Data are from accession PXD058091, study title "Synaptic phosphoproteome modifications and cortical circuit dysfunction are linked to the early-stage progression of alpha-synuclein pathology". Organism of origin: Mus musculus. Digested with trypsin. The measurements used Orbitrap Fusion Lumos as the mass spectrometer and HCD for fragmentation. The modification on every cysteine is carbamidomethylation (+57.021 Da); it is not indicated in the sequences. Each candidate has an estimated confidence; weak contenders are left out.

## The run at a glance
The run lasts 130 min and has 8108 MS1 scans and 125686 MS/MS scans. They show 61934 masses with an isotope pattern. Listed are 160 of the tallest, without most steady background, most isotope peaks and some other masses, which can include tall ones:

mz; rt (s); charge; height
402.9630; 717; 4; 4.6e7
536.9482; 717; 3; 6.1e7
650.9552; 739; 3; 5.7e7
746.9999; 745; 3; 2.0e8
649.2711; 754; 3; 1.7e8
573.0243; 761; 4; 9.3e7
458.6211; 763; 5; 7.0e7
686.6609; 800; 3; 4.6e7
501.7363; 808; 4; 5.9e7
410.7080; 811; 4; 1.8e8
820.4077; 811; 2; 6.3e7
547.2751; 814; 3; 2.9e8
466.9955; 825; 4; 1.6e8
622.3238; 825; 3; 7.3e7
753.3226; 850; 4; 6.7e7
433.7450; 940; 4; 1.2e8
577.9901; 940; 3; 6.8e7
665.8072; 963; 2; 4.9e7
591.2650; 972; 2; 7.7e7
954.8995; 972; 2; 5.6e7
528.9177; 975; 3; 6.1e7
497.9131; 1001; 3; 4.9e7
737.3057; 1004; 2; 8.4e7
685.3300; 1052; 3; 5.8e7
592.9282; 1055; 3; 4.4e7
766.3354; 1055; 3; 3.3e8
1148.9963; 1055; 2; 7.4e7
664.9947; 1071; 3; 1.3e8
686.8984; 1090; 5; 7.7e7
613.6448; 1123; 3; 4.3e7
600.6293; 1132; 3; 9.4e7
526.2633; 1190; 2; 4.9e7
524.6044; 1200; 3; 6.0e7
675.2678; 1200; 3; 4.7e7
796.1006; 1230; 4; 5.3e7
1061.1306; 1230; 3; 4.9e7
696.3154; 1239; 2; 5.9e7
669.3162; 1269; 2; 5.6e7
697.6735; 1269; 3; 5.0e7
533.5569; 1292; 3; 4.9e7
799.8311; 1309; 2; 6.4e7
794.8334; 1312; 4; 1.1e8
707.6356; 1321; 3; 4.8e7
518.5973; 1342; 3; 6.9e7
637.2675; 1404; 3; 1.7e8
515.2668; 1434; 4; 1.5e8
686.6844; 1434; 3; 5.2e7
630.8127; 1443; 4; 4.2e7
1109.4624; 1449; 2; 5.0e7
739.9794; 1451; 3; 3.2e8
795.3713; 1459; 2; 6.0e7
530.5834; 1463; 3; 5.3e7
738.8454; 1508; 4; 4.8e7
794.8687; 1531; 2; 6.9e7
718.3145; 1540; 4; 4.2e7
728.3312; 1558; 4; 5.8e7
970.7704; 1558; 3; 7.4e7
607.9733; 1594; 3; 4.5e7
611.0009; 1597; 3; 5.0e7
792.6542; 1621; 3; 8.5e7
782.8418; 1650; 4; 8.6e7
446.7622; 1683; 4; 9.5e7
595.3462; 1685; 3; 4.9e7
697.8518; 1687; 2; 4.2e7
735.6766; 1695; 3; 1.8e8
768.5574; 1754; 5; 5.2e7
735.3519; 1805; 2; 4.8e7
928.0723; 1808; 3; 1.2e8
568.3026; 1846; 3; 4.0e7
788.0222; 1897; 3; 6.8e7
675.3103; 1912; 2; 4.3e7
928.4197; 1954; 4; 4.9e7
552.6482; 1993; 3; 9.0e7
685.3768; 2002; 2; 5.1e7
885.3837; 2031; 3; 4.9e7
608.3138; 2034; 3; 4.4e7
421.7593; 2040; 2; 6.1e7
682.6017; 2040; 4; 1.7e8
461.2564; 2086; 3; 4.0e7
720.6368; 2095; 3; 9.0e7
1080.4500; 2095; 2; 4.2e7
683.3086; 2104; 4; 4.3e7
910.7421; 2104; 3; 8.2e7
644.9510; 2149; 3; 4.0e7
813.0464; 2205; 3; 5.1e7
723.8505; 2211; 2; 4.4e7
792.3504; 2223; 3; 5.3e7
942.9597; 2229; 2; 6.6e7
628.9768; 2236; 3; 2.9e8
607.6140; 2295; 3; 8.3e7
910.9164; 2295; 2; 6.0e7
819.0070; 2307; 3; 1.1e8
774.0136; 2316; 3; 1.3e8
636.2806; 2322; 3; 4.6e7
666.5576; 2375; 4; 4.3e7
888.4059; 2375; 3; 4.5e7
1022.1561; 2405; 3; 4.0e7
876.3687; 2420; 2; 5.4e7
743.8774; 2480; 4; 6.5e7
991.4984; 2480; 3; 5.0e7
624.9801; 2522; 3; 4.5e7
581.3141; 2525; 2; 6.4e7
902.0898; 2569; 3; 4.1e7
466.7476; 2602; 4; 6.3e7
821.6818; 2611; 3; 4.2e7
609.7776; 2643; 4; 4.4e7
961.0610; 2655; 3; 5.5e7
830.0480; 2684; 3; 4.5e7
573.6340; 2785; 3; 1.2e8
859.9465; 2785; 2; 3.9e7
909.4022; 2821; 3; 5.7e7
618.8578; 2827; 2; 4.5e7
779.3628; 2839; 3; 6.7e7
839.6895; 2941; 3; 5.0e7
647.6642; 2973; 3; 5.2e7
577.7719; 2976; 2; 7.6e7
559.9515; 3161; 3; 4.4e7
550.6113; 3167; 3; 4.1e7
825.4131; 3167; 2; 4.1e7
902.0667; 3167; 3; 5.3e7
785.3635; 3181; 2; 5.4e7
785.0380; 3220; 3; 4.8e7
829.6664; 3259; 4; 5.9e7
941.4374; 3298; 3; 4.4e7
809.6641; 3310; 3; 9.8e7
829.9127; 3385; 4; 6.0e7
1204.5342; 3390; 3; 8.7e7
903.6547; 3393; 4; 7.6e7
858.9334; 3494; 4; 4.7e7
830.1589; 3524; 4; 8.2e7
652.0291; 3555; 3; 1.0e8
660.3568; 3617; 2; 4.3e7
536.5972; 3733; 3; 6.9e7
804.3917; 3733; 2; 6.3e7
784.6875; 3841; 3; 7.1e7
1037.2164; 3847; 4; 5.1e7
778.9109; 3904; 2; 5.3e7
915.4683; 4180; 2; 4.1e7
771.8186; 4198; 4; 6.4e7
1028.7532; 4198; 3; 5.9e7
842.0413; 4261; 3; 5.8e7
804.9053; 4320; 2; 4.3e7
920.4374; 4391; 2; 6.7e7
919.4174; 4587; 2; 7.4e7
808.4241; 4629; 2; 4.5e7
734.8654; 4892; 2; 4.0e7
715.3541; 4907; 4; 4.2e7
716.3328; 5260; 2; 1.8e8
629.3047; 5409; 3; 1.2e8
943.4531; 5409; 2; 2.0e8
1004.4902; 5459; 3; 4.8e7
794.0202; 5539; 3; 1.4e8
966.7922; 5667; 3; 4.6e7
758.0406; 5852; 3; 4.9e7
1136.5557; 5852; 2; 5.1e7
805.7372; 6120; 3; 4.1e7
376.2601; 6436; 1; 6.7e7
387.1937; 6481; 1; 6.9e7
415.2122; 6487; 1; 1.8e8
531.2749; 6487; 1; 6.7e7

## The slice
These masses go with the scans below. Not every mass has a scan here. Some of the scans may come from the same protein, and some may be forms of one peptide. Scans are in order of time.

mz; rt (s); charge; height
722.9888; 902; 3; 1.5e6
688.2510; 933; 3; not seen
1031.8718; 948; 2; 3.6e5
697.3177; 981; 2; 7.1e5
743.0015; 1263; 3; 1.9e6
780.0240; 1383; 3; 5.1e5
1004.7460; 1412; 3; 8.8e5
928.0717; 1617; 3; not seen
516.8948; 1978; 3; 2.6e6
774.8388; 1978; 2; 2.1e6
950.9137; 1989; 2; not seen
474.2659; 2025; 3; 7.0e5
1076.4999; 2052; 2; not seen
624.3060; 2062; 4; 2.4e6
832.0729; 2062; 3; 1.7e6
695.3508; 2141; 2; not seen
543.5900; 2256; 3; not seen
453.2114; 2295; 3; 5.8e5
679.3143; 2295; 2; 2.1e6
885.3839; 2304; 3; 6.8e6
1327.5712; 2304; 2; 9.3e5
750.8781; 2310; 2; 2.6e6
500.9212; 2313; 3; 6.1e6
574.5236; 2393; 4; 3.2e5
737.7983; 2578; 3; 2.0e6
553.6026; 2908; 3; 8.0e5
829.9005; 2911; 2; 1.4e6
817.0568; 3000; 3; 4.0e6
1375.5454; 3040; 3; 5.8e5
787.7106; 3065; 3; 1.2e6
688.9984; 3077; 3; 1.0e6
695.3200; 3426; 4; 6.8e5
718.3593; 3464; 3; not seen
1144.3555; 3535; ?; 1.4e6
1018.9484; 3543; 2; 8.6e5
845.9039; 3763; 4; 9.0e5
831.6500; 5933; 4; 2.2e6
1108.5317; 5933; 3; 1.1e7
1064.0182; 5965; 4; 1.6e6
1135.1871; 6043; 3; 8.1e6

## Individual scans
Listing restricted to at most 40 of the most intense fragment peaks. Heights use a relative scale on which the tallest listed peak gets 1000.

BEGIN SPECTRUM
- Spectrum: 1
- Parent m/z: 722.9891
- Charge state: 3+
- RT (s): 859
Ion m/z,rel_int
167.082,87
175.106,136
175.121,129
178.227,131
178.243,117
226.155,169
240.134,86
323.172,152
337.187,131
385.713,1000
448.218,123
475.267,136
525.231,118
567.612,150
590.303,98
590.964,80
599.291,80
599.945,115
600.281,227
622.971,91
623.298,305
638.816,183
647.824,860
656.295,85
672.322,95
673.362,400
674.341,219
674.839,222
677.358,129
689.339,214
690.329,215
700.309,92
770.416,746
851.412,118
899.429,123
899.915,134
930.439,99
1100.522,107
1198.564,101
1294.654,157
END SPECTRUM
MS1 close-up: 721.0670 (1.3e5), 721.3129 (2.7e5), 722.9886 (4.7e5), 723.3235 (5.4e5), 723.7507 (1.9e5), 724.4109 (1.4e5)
Match: TTPS(+79.97)PKT(+79.97)PPGSGEPPKSGER (0.30) or TT(+79.97)PSPKT(+79.97)PPGSGEPPKSGER (0.30) or TT(+79.97)PS(+79.97)PKTPPGSGEPPKSGER (0.15) or T(+79.97)TPSPKT(+79.97)PPGSGEPPKSGER (0.05)
Peak assignments (best match):
175.106  a2
175.121  y1
226.155  PK internal
337.187  y6^2
385.713  y7^2
448.218  y4
525.231  PPGSGE internal
599.291  y12^2
638.816  y13-H2O^2
647.824  y13^2
673.362  y6
689.339  y14-H3PO4^2
690.329  precursor-H3PO4^3
770.416  y7
1100.522  y11
1294.654  y13

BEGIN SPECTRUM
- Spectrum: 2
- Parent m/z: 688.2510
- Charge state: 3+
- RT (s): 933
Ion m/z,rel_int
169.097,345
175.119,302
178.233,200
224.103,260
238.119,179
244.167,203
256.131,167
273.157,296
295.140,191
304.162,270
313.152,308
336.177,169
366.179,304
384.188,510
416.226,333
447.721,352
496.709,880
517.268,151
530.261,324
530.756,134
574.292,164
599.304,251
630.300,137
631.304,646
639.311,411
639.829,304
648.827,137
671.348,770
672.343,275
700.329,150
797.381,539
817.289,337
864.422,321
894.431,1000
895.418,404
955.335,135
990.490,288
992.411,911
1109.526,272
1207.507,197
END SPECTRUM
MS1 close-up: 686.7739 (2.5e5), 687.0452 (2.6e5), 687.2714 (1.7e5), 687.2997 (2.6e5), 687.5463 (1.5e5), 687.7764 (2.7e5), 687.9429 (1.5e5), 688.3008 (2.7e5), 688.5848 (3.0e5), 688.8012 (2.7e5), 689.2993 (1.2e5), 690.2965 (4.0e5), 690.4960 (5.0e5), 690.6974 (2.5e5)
Match: SGERSGY(+79.97)SS(+79.97)PGS(+79.97)PGTPGSR (0.25) or SGERS(+79.97)GYSS(+79.97)PGS(+79.97)PGTPGSR (0.20) or S(+79.97)GERSGYSS(+79.97)PGS(+79.97)PGTPGSR (0.20) or SGERSGY(+79.97)S(+79.97)SPGS(+79.97)PGTPGSR (0.05)
Peak assignments (best match):
175.119  y1
313.152  GTPG internal
336.177  y7^2
416.226  y4
447.721  y10-H3PO4^2
496.709  y10^2
517.268  y5
574.292  y6
671.348  y7
797.381  y9-H3PO4
817.289  b7
894.431  y10-H3PO4
992.411  y10

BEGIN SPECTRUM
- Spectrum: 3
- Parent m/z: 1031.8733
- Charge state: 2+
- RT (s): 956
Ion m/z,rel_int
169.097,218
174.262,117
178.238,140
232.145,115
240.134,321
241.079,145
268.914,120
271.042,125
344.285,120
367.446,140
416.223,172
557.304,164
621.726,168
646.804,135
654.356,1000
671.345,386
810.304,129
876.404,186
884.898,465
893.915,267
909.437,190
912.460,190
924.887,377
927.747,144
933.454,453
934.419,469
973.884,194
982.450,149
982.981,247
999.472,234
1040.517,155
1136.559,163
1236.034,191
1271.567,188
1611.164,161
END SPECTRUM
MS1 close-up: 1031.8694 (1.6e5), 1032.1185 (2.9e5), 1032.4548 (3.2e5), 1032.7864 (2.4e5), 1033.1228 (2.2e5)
Match: no reliable match

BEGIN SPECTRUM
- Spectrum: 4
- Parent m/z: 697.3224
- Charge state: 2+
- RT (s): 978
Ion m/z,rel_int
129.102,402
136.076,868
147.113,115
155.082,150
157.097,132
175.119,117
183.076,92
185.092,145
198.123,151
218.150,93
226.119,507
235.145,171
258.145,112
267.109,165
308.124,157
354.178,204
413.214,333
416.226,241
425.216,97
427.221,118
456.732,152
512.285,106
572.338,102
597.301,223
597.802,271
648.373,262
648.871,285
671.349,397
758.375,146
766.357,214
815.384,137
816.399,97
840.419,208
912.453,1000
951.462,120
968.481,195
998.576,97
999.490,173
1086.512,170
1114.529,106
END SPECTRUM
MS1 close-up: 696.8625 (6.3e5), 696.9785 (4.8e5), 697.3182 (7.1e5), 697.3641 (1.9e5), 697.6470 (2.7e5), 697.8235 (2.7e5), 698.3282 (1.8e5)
Match: SGYSSPGSPGTPGSR (0.99)
Peak assignments:
136.076  Imm-Y
155.082  PG internal
157.097  SP-CO internal
175.119  y1
185.092  SP internal
308.124  b3
416.226  y4
456.732  y10^2
671.349  y7
758.375  y8
912.453  y10
999.490  y11
1086.512  y12

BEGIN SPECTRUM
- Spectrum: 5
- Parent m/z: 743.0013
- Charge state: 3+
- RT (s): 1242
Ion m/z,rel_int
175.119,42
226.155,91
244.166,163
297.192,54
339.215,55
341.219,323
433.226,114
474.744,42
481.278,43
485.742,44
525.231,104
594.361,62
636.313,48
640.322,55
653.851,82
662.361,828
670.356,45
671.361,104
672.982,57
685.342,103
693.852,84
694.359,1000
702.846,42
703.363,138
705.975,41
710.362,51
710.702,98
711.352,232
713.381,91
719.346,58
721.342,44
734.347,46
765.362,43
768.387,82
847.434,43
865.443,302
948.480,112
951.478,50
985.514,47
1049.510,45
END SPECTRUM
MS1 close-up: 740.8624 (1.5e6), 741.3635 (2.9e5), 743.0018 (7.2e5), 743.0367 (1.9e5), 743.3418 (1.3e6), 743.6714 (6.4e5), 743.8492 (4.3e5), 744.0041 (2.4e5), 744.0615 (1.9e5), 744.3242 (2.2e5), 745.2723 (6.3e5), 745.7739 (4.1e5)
Match: IPAKTT(+79.97)PS(+79.97)PKT(+79.97)PPGSGEPPK (0.65) or IPAKT(+79.97)TPS(+79.97)PKT(+79.97)PPGSGEPPK (0.25)
Peak assignments (best match):
226.155  y2-H2O
244.166  y2
297.192  PAK internal
341.219  y3
433.226  y9^2
474.744  y10-H3PO4^2
525.231  PPGSGE internal
594.361  b6-H3PO4
636.313  y12^2
719.346  y14-H3PO4^2
768.387  y8
847.434  y9-H2O
865.443  y9
948.480  y10-H3PO4

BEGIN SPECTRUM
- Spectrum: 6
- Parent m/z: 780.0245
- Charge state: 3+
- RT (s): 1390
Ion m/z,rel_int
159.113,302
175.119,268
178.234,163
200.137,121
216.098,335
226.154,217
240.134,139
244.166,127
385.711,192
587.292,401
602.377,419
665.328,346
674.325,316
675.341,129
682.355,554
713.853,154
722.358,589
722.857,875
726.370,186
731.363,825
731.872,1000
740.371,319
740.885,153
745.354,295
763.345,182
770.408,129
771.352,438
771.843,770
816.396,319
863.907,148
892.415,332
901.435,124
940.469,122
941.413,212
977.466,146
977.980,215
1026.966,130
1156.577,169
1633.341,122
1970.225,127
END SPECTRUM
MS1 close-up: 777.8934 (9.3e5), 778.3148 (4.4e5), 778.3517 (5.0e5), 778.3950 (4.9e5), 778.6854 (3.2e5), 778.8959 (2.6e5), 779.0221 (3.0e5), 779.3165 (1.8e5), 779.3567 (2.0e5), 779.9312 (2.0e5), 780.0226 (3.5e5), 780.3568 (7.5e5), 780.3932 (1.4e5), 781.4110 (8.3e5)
Match: SGAAGLGGGGSRSS(+79.97)PGSVAASPSGGGGR (0.65) or SGAAGLGGGGSRS(+79.97)SPGSVAASPSGGGGR (0.10) or SGAAGLGGGGS(+79.97)RSSPGSVAASPSGGGGR (0.10)
Peak assignments (best match):
175.119  y1
216.098  b3
587.292  y7
674.325  y8
745.354  y9
816.396  y10
863.907  y21-H3PO4^2
892.415  y22-H3PO4^2
941.413  y22^2
977.466  y24-H3PO4^2
1156.577  y14

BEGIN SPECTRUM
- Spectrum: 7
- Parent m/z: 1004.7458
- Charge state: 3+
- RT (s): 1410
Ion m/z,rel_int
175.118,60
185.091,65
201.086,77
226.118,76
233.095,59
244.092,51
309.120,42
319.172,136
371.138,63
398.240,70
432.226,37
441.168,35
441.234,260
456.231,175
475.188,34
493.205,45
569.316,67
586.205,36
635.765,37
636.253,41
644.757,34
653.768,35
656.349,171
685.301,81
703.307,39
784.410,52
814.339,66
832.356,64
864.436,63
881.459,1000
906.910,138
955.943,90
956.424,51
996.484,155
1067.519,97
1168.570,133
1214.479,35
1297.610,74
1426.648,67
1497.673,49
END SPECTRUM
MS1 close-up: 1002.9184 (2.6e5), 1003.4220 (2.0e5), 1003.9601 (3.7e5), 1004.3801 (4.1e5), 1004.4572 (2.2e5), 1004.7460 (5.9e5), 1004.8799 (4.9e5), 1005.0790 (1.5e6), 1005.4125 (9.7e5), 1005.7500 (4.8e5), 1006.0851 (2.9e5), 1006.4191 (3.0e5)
Match: EMQDKAES(+79.97)ESDGQAEETADPQSLHSGR (0.55) or EMQDKAESES(+79.97)DGQAEETADPQSLHSGR (0.45)
Peak assignments (best match):
175.118  y1
201.086  AE internal
226.118  PQ internal
233.095  a2
244.092  QD internal
319.172  y3
371.138  b3-H2O
432.226  y8-H2O^2
441.234  y8^2
456.231  y4
569.316  y5
656.349  y6
685.301  b6-H2O
703.307  b6
784.410  y7
814.339  b7-H2O
832.356  b7
864.436  y8-NH3
881.459  y8
996.484  y9
1067.519  y10
1168.570  y11
1297.610  y12
1426.648  y13
1497.673  y14

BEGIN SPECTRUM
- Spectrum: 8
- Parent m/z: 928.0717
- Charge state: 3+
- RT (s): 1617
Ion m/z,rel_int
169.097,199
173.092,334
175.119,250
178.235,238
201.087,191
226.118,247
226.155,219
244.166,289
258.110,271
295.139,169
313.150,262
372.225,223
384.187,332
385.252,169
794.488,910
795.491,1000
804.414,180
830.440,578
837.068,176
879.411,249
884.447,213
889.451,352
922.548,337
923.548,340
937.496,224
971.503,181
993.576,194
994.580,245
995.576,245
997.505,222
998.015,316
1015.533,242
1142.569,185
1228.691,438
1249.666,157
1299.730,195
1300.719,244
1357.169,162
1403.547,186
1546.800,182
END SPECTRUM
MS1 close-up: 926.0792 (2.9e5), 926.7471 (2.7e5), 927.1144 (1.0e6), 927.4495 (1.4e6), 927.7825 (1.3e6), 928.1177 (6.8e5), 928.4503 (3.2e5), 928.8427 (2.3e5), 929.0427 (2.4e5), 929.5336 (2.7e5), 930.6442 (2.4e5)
Match: unidentified

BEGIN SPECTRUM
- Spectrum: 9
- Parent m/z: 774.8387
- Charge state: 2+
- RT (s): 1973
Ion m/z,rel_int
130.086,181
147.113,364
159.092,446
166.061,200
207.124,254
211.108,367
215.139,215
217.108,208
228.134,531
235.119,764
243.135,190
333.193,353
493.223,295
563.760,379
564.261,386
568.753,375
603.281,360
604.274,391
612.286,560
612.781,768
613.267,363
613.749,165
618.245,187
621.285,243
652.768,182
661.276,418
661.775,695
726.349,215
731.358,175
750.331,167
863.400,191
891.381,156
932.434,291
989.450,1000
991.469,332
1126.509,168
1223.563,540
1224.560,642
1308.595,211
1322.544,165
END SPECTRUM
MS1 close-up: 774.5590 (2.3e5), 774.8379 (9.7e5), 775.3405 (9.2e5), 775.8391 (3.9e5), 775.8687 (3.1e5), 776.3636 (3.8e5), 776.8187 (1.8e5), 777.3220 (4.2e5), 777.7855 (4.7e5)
Match: VQPHGS(+79.97)LEQCWK (0.99)
Peak assignments:
130.086  y1-NH3
147.113  y1
159.092  Imm-W
207.124  PH-CO internal
211.108  b2-NH3
215.139  LE-CO internal
228.134  b2
235.119  PH internal
243.135  LE internal
333.193  y2
493.223  y3
563.760  y9-H3PO4^2
564.261  y9-H3PO4^2 isotope
612.286  y10-H3PO4^2
621.285  y4
652.768  y10-NH3^2
661.276  y10^2
750.331  y5
863.400  y6
932.434  y7-H3PO4
989.450  y8-H3PO4
1126.509  y9-H3PO4
1223.563  y10-H3PO4
1224.560  y10-H3PO4 isotope

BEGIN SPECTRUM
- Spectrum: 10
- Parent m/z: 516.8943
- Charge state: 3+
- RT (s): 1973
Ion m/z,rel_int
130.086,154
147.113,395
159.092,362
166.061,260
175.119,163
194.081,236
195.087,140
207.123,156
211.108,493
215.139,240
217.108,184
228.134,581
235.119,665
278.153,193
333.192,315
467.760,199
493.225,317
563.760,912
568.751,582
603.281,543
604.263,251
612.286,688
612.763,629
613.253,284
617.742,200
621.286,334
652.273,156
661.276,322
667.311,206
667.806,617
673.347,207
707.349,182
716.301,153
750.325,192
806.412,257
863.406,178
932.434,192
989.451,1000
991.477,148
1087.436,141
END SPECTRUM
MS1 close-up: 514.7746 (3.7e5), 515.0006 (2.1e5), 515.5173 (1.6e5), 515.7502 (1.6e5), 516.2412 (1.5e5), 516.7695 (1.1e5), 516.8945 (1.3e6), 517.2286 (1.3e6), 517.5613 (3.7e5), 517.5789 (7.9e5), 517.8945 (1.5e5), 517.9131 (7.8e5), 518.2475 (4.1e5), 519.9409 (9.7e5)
The same neutral mass as scan 9, at another charge and at about the same time. Shared peaks include that scan's b2, y1, y2, y3, y4, y5, y6 and y10^2.
Match: VQPHGS(+79.97)LEQCWK (0.99)
Peak assignments:
130.086  y1-NH3
147.113  y1
159.092  Imm-W
195.087  HG internal
207.123  PH-CO internal
211.108  b2-NH3
228.134  b2
235.119  PH internal
333.192  y2
493.225  y3
563.760  y9-H3PO4^2
604.263  y4-NH3
612.286  y10-H3PO4^2
621.286  y4
652.273  y10-H2O^2
661.276  y10^2
716.301  y11-H2O^2
750.325  y5
863.406  y6
932.434  y7-H3PO4
989.451  y8-H3PO4
1087.436  y8

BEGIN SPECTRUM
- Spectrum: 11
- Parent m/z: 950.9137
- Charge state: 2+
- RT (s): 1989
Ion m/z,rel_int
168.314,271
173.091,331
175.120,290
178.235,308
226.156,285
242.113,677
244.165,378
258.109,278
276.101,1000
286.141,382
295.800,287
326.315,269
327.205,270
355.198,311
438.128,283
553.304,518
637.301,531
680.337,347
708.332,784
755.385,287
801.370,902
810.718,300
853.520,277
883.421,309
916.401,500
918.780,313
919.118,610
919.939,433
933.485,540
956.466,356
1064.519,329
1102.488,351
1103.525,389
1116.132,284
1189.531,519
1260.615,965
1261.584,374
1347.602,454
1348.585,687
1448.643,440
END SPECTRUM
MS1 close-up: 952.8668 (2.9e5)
Match: TAS(+79.97)LTSASSVDGSRPQPC (0.95)
Peak assignments:
173.091  b2
242.113  b3-H3PO4
276.101  y2
355.198  b4-H3PO4
801.370  y7
916.401  y8
1102.488  y10
1189.531  y11
1347.602  y13
1448.643  y14

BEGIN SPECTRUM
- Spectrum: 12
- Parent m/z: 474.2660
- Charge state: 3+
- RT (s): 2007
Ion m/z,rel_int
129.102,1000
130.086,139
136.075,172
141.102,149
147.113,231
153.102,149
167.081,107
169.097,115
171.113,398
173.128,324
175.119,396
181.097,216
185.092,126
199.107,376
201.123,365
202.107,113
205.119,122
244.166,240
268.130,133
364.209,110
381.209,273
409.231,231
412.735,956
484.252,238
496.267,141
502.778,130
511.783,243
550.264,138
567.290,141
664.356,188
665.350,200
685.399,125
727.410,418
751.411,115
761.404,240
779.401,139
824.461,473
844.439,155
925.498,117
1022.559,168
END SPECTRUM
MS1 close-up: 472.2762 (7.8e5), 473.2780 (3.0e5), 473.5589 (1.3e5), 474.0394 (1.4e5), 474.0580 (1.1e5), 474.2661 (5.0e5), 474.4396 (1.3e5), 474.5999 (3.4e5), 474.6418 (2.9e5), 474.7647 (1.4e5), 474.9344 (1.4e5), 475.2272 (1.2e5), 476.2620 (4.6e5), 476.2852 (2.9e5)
Match: TPSLPTPPTREPK (0.99)
Peak assignments:
129.102  y1-H2O
130.086  y1-NH3
147.113  y1
167.081  PS-H2O internal
171.113  a2
173.128  SL-CO internal
181.097  b2-H2O
185.092  PS internal
199.107  b2
201.123  SL internal
244.166  y2
268.130  b3-H2O
364.209  y6^2
381.209  b4-H2O
412.735  y7^2
484.252  PTRE internal
502.778  y9-H2O^2
511.783  y9^2
727.410  y6
824.461  y7
925.498  y8
1022.559  y9

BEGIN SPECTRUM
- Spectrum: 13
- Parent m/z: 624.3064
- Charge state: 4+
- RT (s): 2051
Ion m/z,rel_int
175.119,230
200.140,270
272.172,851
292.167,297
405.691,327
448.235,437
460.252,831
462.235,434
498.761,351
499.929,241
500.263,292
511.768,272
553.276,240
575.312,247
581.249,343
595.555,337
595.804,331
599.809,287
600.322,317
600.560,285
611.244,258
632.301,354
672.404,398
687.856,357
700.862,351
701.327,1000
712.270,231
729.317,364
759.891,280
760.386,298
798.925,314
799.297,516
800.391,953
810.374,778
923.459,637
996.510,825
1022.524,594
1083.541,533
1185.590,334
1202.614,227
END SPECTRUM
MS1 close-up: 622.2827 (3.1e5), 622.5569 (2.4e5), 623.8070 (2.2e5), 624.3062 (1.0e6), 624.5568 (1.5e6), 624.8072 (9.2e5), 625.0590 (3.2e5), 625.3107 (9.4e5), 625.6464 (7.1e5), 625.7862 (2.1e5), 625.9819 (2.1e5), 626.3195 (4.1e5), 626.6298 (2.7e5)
Match: AKTDHGAEIVYKSPVVS(+79.97)GDTSPR (0.95)
Peak assignments:
175.119  y1
200.140  b2
272.172  y2
292.167  YK internal
405.691  b8^2
460.252  y4
462.235  b9^2
498.761  y10-H3PO4^2
499.929  b14^3
500.263  b14^3 isotope
511.768  b10^2
553.276  b5
599.809  precursor-H3PO4^4
632.301  y6
687.856  y13-H3PO4^2
700.862  b13^2
701.327  y7-H3PO4
798.925  b15^2
799.297  y7
800.391  y8-H3PO4
810.374  b8
923.459  b9
996.510  y10-H3PO4
1022.524  b10
1083.541  y11-H3PO4
1185.590  b11

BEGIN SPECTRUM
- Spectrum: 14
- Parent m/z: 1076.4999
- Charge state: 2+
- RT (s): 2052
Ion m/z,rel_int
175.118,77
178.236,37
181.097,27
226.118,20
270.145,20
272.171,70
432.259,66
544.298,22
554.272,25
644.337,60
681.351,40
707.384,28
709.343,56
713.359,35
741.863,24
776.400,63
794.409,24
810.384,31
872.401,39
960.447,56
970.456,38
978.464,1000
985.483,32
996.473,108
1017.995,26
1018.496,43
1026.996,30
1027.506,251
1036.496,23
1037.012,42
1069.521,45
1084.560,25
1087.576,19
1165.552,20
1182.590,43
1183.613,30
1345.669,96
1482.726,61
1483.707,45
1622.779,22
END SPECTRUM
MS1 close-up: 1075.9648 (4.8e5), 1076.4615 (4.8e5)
Match: FSVTHHYLVQES(+79.97)PDKER (0.99)
Peak assignments:
175.118  y1
432.259  y3
554.272  b5-H2O
644.337  y5
681.351  a6
709.343  b6
713.359  y6-H3PO4
741.863  y12-H3PO4^2
810.384  y13-H3PO4^2
872.401  b7
970.456  y8-H3PO4
985.483  b8
1027.506  precursor-H3PO4^2
1069.521  y9-H3PO4
1084.560  b9
1182.590  y10-H3PO4
1345.669  y11-H3PO4
1482.726  y12-H3PO4
1622.779  b14-H3PO4

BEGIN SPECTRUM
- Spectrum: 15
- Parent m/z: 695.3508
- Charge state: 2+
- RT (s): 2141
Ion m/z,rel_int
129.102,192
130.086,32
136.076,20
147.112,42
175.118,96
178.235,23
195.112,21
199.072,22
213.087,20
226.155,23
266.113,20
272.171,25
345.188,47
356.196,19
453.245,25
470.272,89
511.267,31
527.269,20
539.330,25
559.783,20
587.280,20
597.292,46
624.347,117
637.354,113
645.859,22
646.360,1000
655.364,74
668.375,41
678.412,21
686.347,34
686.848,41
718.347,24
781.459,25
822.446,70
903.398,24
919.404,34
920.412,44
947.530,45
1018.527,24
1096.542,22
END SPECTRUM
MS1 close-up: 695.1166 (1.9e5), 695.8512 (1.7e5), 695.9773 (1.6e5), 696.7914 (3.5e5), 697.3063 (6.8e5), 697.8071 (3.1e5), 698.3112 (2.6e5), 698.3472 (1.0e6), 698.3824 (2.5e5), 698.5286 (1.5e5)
Match: SRTPS(+79.97)LPTPPTR (0.85)
Peak assignments:
175.118  y1
195.112  PP internal
345.188  b3
356.196  y3-NH3
453.245  y4-NH3
470.272  y4
511.267  b5-H3PO4
624.347  b6-H3PO4
646.360  precursor-H3PO4^2
668.375  y6
686.347  precursor-H2O^2
686.848  precursor-NH3^2
781.459  y7
822.446  b8-H3PO4
903.398  b8-NH3
920.412  b8
947.530  y9-H3PO4

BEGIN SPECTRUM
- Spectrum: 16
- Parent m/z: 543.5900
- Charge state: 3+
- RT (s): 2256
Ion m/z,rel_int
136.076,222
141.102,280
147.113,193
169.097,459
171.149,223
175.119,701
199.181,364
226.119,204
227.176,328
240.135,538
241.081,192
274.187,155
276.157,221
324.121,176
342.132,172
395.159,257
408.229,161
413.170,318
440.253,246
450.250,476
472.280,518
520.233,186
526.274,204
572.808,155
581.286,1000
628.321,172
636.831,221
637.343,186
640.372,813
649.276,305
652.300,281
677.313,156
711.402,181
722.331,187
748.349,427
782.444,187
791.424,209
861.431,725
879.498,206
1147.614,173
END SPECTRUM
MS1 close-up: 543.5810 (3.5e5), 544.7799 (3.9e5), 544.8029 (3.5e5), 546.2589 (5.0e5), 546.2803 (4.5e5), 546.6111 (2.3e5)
Match: (+42.01)-S(+79.97)ETAPAAPAAPAPVEK (0.65) or (+42.01)-SET(+79.97)APAAPAAPAPVEK (0.35)
Peak assignments (best match):
147.113  y1
240.135  APA internal
241.081  b2-H3PO4
276.157  y2
342.132  b3-H3PO4
408.229  PAAPA internal
413.170  b4-H3PO4
440.253  y9^2
472.280  y4
637.343  y14-NH3^2
640.372  y6
652.300  b7-H3PO4
711.402  y7
782.444  y8
879.498  y9

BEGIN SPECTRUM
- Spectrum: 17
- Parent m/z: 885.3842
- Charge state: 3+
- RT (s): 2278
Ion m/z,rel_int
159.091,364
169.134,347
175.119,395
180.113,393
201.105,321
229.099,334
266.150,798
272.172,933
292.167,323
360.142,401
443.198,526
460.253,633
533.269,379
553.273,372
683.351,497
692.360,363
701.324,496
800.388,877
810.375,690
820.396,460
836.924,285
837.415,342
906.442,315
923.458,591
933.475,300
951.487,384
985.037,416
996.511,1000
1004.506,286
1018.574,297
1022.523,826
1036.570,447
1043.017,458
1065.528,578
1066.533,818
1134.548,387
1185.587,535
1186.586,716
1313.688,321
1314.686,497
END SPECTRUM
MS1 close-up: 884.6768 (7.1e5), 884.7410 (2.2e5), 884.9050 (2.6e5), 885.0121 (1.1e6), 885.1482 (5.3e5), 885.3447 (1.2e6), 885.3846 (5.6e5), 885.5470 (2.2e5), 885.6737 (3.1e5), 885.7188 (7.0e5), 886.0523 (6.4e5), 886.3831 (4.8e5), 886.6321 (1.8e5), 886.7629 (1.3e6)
Against scan 13, the neutral mass is about 159.93 Da heavier. Recurring here: scan 13's b5, b8, b9, b10, y1, y2 and y4.
Match: AKTDHGAEIVY(+79.97)KS(+79.97)PVVS(+79.97)GDTSPR (0.70)
Peak assignments:
175.119  y1
272.172  y2
460.253  y4
553.273  b5
701.324  y7-H3PO4
800.388  y8-H3PO4
810.375  b8
923.458  b9
996.511  y10-H3PO4
1022.523  b10

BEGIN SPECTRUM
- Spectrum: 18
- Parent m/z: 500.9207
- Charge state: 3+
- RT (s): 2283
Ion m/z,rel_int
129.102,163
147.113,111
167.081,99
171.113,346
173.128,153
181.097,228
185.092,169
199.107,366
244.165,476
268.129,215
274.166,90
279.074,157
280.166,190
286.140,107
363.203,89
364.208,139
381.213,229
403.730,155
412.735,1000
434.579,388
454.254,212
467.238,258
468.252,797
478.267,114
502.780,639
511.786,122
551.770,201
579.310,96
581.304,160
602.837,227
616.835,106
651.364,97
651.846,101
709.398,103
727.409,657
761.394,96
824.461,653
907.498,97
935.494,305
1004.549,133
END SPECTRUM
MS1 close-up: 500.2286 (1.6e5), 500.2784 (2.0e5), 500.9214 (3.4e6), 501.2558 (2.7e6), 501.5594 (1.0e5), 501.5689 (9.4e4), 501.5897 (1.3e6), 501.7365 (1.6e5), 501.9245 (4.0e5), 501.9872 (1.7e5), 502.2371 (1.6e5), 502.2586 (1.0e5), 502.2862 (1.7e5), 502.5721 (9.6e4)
Against scan 12, the neutral mass is about 79.96 Da heavier. Shared peaks include that scan's b2, y1, y2, y6, y6^2, y7 and y7^2. Moved by the same mass, divided by the ion's charge: scan 12's y9^2 to 551.770.
Match: TPSLPT(+79.97)PPTREPK (0.99)
Peak assignments:
129.102  y1-H2O
147.113  y1
167.081  PS-H2O internal
171.113  a2
181.097  b2-H2O
185.092  PS internal
199.107  b2
244.165  y2
268.129  b3-H2O
279.074  PT(+79.97) internal
286.140  b3
364.208  y6^2
381.213  b4-H2O
403.730  y7-H2O^2
412.735  y7^2
454.254  y8-H3PO4^2
467.238  y12^3
478.267  b5-H2O
502.780  y9-H3PO4^2
551.770  y9^2
579.310  b6-H3PO4
581.304  PPTRE internal
602.837  y11-H3PO4^2
651.364  y12-H3PO4^2
709.398  y6-H2O
727.409  y6
824.461  y7
907.498  y8-H3PO4
1004.549  y9-H3PO4

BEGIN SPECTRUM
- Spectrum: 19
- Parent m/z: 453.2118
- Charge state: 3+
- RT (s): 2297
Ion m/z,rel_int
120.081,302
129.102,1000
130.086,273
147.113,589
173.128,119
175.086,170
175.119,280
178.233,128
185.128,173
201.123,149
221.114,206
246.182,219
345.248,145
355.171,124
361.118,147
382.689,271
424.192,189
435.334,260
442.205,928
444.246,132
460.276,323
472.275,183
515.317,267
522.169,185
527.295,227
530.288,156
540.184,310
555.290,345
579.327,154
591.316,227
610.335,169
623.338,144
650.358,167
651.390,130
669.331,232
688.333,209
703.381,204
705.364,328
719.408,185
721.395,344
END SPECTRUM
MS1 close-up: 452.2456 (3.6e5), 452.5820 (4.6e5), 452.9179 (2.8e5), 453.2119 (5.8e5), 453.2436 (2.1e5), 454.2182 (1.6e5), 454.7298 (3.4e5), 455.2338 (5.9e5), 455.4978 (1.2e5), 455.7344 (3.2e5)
Match: S(+79.97)RESLNMDVVK (0.95)
Peak assignments:
129.102  y1-H2O
130.086  y1-NH3
147.113  y1
173.128  y3^2
201.123  SL internal
246.182  y2
345.248  y3
355.171  b3-H3PO4
361.118  NMD internal
442.205  b4-H3PO4
460.276  y4
522.169  b4-H2O
540.184  b4
555.290  b5-H3PO4
591.316  y5
669.331  b6-H3PO4
688.333  y6-NH3
705.364  y6

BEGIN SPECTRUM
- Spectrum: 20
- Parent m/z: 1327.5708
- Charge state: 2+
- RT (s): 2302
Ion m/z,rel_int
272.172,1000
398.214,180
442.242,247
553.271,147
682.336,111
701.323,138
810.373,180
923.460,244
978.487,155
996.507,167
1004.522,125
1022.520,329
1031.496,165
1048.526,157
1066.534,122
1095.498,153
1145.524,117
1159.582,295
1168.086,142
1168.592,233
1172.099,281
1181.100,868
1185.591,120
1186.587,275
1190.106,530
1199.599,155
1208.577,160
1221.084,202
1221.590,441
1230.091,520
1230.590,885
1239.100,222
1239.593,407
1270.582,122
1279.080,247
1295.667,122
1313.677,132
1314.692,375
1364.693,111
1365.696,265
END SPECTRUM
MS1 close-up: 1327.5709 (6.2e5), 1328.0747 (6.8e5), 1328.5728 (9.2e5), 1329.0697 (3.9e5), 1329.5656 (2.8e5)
Match: AKTDHGAEIVYKS(+79.97)PVVS(+79.97)GDTS(+79.97)PR (0.50) or AKTDHGAEIVY(+79.97)KS(+79.97)PVVSGDTS(+79.97)PR (0.40)
Peak assignments (best match):
272.172  y2
442.242  y4-H3PO4
553.271  b5
810.373  b8
923.460  b9
1004.522  b10-H2O
1022.520  b10
1185.591  b11
1295.667  b12-H2O
1313.677  b12

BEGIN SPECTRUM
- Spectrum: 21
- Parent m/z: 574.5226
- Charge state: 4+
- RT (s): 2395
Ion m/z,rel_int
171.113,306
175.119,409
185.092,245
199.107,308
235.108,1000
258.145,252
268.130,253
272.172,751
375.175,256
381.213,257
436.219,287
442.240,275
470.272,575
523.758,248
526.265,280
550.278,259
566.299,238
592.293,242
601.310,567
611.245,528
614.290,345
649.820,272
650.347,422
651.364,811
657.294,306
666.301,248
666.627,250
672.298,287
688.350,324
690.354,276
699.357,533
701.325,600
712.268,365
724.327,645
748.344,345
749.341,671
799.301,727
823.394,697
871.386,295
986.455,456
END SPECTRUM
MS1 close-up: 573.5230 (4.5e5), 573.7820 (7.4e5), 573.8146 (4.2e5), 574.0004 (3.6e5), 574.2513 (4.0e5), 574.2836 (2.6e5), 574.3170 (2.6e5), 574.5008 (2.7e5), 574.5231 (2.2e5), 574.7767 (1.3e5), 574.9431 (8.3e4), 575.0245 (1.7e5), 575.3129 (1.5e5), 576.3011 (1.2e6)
Relative to scan 13, this peptide measures about 199.14 Da lighter. The peaks in common include scan 13's y1, y2 and y7. Moved by the same mass, divided by the ion's charge: scan 13's b8 to 611.245 (b6 here), b9 to 724.327 (b7 here), b10 to 823.394 (b8 here), b11 to 986.455 (b9 here), b15^2 to 699.357 (b13^2 here).
Match: TDHGAEIVYKSPVVSGDTS(+79.97)PR (0.75) or TDHGAEIVYKSPVVSGDT(+79.97)SPR (0.20)
Peak assignments (best match):
175.119  y1
185.092  SP internal
272.172  y2
442.240  y4-H3PO4
592.293  b11-H2O^2
611.245  b6
614.290  y6-H3PO4
649.820  b12^2
690.354  b13-H2O^2
699.357  b13^2
701.325  y7-H3PO4
712.268  y6
724.327  b7
799.301  y7
823.394  b8
986.455  b9

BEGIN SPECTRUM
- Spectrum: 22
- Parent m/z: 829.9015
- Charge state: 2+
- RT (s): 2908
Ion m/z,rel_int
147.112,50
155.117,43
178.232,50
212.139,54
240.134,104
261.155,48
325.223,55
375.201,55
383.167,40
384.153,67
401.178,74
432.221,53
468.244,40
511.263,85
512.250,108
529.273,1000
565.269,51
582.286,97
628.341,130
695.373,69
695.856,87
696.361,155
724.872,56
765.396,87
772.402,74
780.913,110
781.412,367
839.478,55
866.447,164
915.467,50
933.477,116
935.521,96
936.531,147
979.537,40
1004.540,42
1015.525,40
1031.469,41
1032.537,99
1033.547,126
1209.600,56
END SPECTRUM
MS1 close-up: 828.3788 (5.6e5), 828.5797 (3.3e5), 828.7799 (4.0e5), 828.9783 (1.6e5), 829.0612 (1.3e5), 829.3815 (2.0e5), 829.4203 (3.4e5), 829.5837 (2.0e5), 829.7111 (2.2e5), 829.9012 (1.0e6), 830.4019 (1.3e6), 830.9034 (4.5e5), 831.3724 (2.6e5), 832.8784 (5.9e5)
Match: IGS(+79.97)LDNITHVPGGGNK (0.99)
Peak assignments:
147.112  y1
240.134  b3-H3PO4
261.155  y2
375.201  y4
383.167  PGGGN internal
432.221  y5
468.244  b5-H3PO4
512.250  y6-NH3
529.273  y6
582.286  b6-H3PO4
628.341  y7
695.373  b7-H3PO4
695.856  y14-H3PO4^2
765.396  y8
780.913  precursor-H3PO4^2
866.447  y9
933.477  b9-H3PO4
979.537  y10
1031.469  b9
1032.537  b10-H3PO4
1033.547  b10-H3PO4 isotope

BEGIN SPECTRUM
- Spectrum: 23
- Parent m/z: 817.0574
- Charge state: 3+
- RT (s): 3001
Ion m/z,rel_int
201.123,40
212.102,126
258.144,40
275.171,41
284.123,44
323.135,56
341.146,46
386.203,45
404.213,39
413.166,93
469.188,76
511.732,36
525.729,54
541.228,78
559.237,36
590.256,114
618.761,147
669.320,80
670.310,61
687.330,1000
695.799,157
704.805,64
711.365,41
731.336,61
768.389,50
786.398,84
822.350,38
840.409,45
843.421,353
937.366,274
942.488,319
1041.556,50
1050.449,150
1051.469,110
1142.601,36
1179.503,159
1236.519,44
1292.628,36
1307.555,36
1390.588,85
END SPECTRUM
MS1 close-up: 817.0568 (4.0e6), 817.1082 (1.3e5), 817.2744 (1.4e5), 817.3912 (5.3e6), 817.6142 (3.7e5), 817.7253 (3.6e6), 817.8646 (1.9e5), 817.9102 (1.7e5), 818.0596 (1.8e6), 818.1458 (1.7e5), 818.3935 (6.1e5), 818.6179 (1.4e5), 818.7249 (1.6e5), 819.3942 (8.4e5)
Match: AST(+79.97)PKEQDLEGATVVGVPGEEQK (0.70) or AS(+79.97)TPKEQDLEGATVVGVPGEEQK (0.25)
Peak assignments (best match):
201.123  TV internal
258.144  y2-NH3
275.171  y2
284.123  PGE internal
386.203  y3-H2O
404.213  y3
413.166  PGEE internal
469.188  b8^2
525.729  b9^2
541.228  PGEEQ internal
590.256  b10^2
618.761  b11^2
669.320  y6-H2O
670.310  y6-NH3
687.330  y6
695.799  b13-H2O^2
704.805  b13^2
711.365  PKEQDL internal
768.389  y7-H2O
786.398  y7
843.421  y8
937.366  b8
942.488  y9
1041.556  y10
1050.449  b9
1142.601  y11
1179.503  b10
1236.519  b11
1307.555  b12
1390.588  b13-H2O

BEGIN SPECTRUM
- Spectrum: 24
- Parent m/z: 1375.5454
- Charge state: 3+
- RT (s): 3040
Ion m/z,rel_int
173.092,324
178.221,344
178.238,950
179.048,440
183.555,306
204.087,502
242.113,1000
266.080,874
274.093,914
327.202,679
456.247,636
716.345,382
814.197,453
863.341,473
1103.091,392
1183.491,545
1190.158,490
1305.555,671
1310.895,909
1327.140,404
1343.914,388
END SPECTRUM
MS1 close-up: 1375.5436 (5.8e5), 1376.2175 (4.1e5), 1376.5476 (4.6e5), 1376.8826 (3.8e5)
Match: no confident match

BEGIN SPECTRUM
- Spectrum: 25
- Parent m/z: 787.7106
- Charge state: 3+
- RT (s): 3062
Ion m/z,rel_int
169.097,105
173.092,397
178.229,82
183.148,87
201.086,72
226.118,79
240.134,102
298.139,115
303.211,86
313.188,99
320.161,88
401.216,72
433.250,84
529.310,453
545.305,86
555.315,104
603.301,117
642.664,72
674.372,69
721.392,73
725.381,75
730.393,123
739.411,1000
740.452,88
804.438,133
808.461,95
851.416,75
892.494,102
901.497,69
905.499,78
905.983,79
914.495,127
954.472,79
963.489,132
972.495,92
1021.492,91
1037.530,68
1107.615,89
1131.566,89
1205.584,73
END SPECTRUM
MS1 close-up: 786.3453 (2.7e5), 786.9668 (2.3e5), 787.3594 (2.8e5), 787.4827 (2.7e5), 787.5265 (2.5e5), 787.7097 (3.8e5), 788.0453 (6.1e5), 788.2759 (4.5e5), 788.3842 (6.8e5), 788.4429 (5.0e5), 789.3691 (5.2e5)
Match: TAFPSKLETT(+79.97)PTTS(+79.97)PLPERK (0.50) or TAFPS(+79.97)KLETTPTTS(+79.97)PLPERK (0.25) or TAFPSKLET(+79.97)TPTTS(+79.97)PLPERK (0.10)
Peak assignments (best match):
173.092  b2
303.211  y2
313.188  y5-NH3^2
320.161  b3
529.310  y4
555.315  PSKLE internal
603.301  y10^2
808.461  y7-H3PO4
972.495  y17-H3PO4^2
1021.492  y17^2
1107.615  y10-H3PO4
1205.584  y10

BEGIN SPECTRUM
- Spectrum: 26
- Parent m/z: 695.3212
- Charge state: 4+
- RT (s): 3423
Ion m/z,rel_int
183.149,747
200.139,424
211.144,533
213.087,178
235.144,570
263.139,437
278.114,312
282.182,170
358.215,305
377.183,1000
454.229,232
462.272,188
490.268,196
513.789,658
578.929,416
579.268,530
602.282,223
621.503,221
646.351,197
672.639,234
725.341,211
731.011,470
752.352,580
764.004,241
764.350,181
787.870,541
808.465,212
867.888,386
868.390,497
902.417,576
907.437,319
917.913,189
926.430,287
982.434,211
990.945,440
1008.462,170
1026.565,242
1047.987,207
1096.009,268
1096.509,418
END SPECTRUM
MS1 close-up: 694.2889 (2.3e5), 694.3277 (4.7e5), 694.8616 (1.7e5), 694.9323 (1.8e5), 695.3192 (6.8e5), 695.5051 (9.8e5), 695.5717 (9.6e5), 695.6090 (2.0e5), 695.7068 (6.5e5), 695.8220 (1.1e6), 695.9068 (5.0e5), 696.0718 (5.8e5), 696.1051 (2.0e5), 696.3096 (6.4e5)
Match: VYNIPLENYASGSDHLGS(+79.97)HERPDK (0.45) or VYNIPLENYAS(+79.97)GSDHLGSHERPDK (0.25) or VYNIPLENYASGS(+79.97)DHLGSHERPDK (0.15)
Peak assignments (best match):
235.144  a2
263.139  b2
377.183  b3
454.229  y8-H3PO4^2
462.272  a4
490.268  b4
752.352  y14-H3PO4^2
787.870  y15-H3PO4^2
907.437  y8-H3PO4
926.430  y17-H3PO4^2
990.945  y18-H3PO4^2
1096.009  y20-H3PO4^2
1096.509  y20-H3PO4^2 isotope

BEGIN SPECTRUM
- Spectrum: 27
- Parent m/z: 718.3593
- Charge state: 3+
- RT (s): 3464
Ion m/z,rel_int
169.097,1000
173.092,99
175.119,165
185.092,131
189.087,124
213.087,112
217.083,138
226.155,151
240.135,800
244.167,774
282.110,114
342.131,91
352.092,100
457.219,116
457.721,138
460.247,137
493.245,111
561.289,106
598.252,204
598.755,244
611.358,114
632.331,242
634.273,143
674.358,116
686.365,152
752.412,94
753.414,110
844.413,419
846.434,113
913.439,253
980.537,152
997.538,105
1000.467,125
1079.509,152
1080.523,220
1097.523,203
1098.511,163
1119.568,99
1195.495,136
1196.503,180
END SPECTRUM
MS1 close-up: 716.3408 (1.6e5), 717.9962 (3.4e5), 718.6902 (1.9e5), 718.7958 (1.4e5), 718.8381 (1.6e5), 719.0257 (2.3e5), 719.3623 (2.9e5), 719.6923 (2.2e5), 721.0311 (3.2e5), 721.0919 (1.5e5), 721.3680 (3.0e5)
Match: TAFPSKLETT(+79.97)PTTSPLPER (0.50) or TAFPSKLET(+79.97)TPTTSPLPER (0.15) or TAFPS(+79.97)KLETTPTTSPLPER (0.10) or TAFPSKLETTPTTS(+79.97)PLPER (0.05)
Peak assignments (best match):
173.092  b2
175.119  y1
611.358  y5
632.331  b6
997.538  y9

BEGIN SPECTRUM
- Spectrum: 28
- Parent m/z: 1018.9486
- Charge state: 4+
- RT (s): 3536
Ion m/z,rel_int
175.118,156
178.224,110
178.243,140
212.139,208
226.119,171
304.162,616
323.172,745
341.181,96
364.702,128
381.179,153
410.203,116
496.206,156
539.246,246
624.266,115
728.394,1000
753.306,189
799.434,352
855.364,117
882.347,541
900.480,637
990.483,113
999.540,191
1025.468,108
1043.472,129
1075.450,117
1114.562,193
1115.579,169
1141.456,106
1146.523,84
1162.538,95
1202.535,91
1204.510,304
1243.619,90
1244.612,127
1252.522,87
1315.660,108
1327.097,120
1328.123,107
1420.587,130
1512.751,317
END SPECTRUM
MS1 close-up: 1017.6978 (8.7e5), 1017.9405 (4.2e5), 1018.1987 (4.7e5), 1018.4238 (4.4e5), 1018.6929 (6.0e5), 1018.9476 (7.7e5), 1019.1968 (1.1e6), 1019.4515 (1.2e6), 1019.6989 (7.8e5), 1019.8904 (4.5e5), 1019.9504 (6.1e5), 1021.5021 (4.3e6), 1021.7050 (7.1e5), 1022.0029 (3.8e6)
Match: ESPPQPPADDGAEEPGSETSDAKST(+79.97)PTAEDVTAPLVDER (0.35) or ESPPQPPADDGAEEPGSETSDAKS(+79.97)TPTAEDVTAPLVDER (0.20) or ESPPQPPADDGAEEPGSETS(+79.97)DAKSTPTAEDVTAPLVDER (0.15) or ESPPQPPADDGAEEPGS(+79.97)ETSDAKSTPTAEDVTAPLVDER (0.15)
Peak assignments (best match):
175.118  y1
226.119  PQ internal
304.162  y2
323.172  PPQ internal
364.702  y6^2
381.179  PPAD internal
410.203  SPPQ internal
496.206  PPADD internal
539.246  b5
728.394  y6
799.434  y7
900.480  y8
999.540  y9
1114.562  y10
1243.619  y11
1244.612  y11 isotope
1327.097  y25^2
1420.587  b14
1512.751  y14

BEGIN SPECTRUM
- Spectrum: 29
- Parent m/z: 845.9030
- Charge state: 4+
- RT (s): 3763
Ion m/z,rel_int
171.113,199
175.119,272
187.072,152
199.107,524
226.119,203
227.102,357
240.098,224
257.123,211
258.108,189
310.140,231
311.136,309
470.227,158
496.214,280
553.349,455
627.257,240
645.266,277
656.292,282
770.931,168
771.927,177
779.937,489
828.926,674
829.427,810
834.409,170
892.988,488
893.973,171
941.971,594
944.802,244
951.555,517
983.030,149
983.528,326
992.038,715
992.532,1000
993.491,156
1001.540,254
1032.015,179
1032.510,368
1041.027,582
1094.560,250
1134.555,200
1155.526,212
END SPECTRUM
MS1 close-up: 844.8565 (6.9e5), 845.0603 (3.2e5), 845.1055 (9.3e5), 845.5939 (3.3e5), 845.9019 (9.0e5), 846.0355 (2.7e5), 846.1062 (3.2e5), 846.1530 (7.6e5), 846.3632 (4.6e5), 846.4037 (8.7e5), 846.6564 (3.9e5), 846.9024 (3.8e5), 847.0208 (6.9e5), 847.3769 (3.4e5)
Match: EQAGQMPETAAGEPTPEPPRTSS(+79.97)PTSLPPLAR (0.60) or EQAGQMPETAAGEPTPEPPRTS(+79.97)SPTSLPPLAR (0.15) or EQAGQMPETAAGEPTPEPPRT(+79.97)SSPTSLPPLAR (0.10)
Peak assignments (best match):
171.113  PT-CO internal
175.119  y1
187.072  GE internal
199.107  PT internal
227.102  PE internal
240.098  b2-H2O
257.123  QAG internal
258.108  b2
311.136  b3-H2O
470.227  PETAA internal
496.214  b5-H2O
553.349  y5
627.257  b6-H2O
645.266  b6
779.937  y15-H3PO4^2
828.926  y15^2
829.427  y15^2 isotope
892.988  y17-H3PO4^2
941.971  y17^2
951.555  y9
992.038  y19-H3PO4^2
992.532  y19-H3PO4^2 isotope
1032.015  y19-H2O^2
1032.510  y19-NH3^2
1041.027  y19^2

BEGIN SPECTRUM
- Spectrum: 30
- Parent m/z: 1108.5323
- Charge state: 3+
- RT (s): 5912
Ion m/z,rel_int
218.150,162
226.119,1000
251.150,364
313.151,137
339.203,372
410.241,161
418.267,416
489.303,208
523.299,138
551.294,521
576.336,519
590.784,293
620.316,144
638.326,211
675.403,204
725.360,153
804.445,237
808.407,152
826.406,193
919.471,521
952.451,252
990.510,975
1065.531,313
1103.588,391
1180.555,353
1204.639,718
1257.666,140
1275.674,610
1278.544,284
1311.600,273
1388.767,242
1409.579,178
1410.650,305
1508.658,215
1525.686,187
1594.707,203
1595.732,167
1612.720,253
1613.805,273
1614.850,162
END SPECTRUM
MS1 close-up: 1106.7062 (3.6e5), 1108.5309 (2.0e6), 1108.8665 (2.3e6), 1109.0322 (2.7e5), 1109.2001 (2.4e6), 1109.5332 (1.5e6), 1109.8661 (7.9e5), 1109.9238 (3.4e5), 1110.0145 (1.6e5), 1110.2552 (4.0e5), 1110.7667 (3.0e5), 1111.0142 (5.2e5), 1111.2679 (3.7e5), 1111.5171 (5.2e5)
Match: HLSNVSSTGS(+79.97)IDMVDSPQLATLADEVSASLAK (0.95)
Peak assignments:
218.150  y2
226.119  PQ internal
251.150  b2
313.151  SPQ internal
339.203  PQL internal
410.241  PQLA internal
418.267  y4
489.303  y5
523.299  a5
551.294  b5
576.336  y6
590.784  b12-H3PO4^2
620.316  b6-H2O
638.326  b6
675.403  y7
725.360  b7
804.445  y8
826.406  b8
919.471  y9
952.451  b10-H3PO4
990.510  y10
1065.531  b11-H3PO4
1103.588  y11
1180.555  b12-H3PO4
1204.639  y12
1257.666  y13-H2O
1275.674  y13
1278.544  b12
1311.600  b13-H3PO4
1388.767  y14
1409.579  b13
1508.658  b14
1525.686  b15-H3PO4
1612.720  b16-H3PO4

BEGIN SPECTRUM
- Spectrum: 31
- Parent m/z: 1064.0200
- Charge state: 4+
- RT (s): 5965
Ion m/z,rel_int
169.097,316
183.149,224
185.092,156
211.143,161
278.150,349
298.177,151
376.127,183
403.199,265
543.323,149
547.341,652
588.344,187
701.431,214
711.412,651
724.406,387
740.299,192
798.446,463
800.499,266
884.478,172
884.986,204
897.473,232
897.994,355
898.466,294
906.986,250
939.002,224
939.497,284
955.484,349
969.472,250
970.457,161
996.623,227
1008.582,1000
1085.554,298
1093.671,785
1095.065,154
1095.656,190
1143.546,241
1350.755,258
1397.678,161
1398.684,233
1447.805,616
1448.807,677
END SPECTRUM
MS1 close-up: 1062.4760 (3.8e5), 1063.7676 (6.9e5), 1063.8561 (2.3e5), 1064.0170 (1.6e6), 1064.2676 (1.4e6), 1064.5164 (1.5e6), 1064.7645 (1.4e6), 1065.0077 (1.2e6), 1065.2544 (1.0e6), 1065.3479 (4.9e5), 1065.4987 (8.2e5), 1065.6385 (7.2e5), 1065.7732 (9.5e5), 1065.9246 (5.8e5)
Match: VECTPTPIAPSMLPAFS(+79.97)PAPPTPPTS(+79.97)PPCPPVVLSAAIAR as its M+1 isotope (0.55) or VECTPTPIAPSMLPAFSPAPPT(+79.97)PPTS(+79.97)PPCPPVVLSAAIAR as its M+1 isotope (0.15) or VECTPTPIAPSMLPAFS(+79.97)PAPPT(+79.97)PPTSPPCPPVVLSAAIAR as its M+1 isotope (0.05)
Peak assignments (best match):
547.341  y11^2
588.344  y6
701.431  y7
724.406  y14^2
800.499  y8
955.484  y18^2
969.472  b9
996.623  y10
1093.671  y11
1350.755  y13
1397.678  b13
1398.684  b13 isotope
1447.805  y14
1448.807  y14 isotope

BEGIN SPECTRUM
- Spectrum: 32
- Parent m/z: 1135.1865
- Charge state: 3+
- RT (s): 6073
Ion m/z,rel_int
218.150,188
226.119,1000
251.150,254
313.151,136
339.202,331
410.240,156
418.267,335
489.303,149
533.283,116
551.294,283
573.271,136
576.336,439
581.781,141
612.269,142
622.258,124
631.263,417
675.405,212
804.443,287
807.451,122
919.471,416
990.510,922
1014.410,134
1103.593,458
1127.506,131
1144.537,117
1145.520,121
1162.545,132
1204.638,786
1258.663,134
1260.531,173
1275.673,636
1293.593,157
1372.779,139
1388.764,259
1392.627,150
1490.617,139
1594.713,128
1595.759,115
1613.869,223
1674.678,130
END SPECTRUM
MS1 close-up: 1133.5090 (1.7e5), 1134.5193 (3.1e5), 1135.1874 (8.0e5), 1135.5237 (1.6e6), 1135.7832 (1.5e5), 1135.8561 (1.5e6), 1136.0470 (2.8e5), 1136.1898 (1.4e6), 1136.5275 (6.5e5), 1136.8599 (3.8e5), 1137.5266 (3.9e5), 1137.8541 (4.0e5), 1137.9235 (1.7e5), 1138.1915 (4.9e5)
Match: HLS(+79.97)NVSSTGS(+79.97)IDMVDSPQLATLADEVSASLAK (0.10) or HLSNVSS(+79.97)TGS(+79.97)IDMVDSPQLATLADEVSASLAK (0.10) or HLS(+79.97)NVSS(+79.97)TGSIDMVDSPQLATLADEVSASLAK (0.10) or HLSNVS(+79.97)STGS(+79.97)IDMVDSPQLATLADEVSASLAK (0.10)
Peak assignments (best match):
218.150  y2
226.119  PQ internal
251.150  b2
313.151  SPQ internal
339.202  PQL internal
410.240  PQLA internal
418.267  y4
489.303  y5
533.283  b5-H3PO4
576.336  y6
631.263  b5
675.405  y7
804.443  y8
807.451  y16^2
919.471  y9
990.510  y10
1103.593  y11
1204.638  y12
1258.663  y13-NH3
1260.531  b12-H3PO4
1275.673  y13
1388.764  y14
1490.617  b14-H3PO4
1613.869  y16

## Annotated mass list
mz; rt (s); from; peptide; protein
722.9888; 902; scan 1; TTPS(+79.97)PKT(+79.97)PPGSGEPPKSGER (only a guess); Mapt, if the peptide is right
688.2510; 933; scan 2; SGERSGY(+79.97)SS(+79.97)PGS(+79.97)PGTPGSR (only a guess); Mapt, if the peptide is right
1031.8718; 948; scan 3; not assigned; -
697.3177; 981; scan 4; SGYSSPGSPGTPGSR; Mapt
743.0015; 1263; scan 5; IPAKTT(+79.97)PS(+79.97)PKT(+79.97)PPGSGEPPK (site uncertain); Mapt
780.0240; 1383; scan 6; SGAAGLGGGGSRSS(+79.97)PGSVAASPSGGGGR (site uncertain); Osbpl10
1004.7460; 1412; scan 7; EMQDKAES(+79.97)ESDGQAEETADPQSLHSGR (site uncertain); Eif4g3
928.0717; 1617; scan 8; not assigned; -
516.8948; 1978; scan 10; VQPHGS(+79.97)LEQCWK; Hrh3
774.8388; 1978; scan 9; VQPHGS(+79.97)LEQCWK; Hrh3
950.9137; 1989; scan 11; TAS(+79.97)LTSASSVDGSRPQPC; Ndrg4
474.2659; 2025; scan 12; TPSLPTPPTREPK; Mapt
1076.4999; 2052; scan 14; FSVTHHYLVQES(+79.97)PDKER; Rab3gap1
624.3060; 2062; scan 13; AKTDHGAEIVYKSPVVS(+79.97)GDTSPR; Mapt
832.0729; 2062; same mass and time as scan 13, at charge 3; AKTDHGAEIVYKSPVVS(+79.97)GDTSPR; Mapt
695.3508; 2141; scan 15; SRTPS(+79.97)LPTPPTR; Mapt
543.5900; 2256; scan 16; (+42.01)-S(+79.97)ETAPAAPAAPAPVEK (site uncertain); H1-3
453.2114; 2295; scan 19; S(+79.97)RESLNMDVVK; Klc1
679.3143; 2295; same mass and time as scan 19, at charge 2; S(+79.97)RESLNMDVVK; Klc1
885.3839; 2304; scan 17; AKTDHGAEIVY(+79.97)KS(+79.97)PVVS(+79.97)GDTSPR (uncertain); Mapt, if the peptide is right
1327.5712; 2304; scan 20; AKTDHGAEIVYKS(+79.97)PVVS(+79.97)GDTS(+79.97)PR (site uncertain); Mapt
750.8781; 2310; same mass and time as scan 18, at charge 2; TPSLPT(+79.97)PPTREPK; Mapt
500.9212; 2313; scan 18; TPSLPT(+79.97)PPTREPK; Mapt
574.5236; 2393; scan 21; TDHGAEIVYKSPVVSGDTS(+79.97)PR (site uncertain); Mapt
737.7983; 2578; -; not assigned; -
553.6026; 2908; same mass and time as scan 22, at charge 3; IGS(+79.97)LDNITHVPGGGNK; Mapt
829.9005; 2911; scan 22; IGS(+79.97)LDNITHVPGGGNK; Mapt
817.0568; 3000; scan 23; AST(+79.97)PKEQDLEGATVVGVPGEEQK (site uncertain); Mapt
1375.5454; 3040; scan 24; not assigned; -
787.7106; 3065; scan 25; TAFPSKLETT(+79.97)PTTS(+79.97)PLPERK (site uncertain); Lrrc7
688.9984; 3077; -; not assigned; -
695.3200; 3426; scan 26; VYNIPLENYASGSDHLGS(+79.97)HERPDK (site uncertain); Lrrc7
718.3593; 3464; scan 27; TAFPSKLETT(+79.97)PTTSPLPER (site uncertain); Lrrc7
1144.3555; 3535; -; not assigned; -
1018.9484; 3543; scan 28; ESPPQPPADDGAEEPGSETSDAKST(+79.97)PTAEDVTAPLVDER (only a guess); Mapt, if the peptide is right
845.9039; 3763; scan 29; EQAGQMPETAAGEPTPEPPRTSS(+79.97)PTSLPPLAR (site uncertain); Eif4g3
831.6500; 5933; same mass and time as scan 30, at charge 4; HLSNVSSTGS(+79.97)IDMVDSPQLATLADEVSASLAK; Mapt
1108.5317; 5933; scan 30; HLSNVSSTGS(+79.97)IDMVDSPQLATLADEVSASLAK; Mapt
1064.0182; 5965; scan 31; VECTPTPIAPSMLPAFS(+79.97)PAPPTPPTS(+79.97)PPCPPVVLSAAIAR as its M+1 isotope (uncertain); Eif4g3, if the peptide is right
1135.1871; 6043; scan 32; HLS(+79.97)NVSSTGS(+79.97)IDMVDSPQLATLADEVSASLAK (only a guess); Mapt, if the peptide is right

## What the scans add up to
- Scans 4, 5, 12, 13, 15, 18, 20, 21, 22, 23 and 30: 9 peptides of Microtubule-associated protein tau (Mapt, P10637). These scans cover residues 287-309, 463-482, 487-516, 646-661 and 676-730 of its 733 residues. Scans 1, 2, 17, 28 and 32 may belong here too.
- Scans 7 and 29: 2 peptides of Eukaryotic translation initiation factor 4 gamma 3 (Eif4g3, Q80XI3). These scans cover residues 245-276 and 463-489 of its 1579 residues. Scan 31 may belong here too.
- Scans 25, 26 and 27: 3 peptides of Leucine-rich repeat-containing protein 7 (Lrrc7, Q80TE7). These scans cover residues 856-875 and 960-983 of its 1490 residues.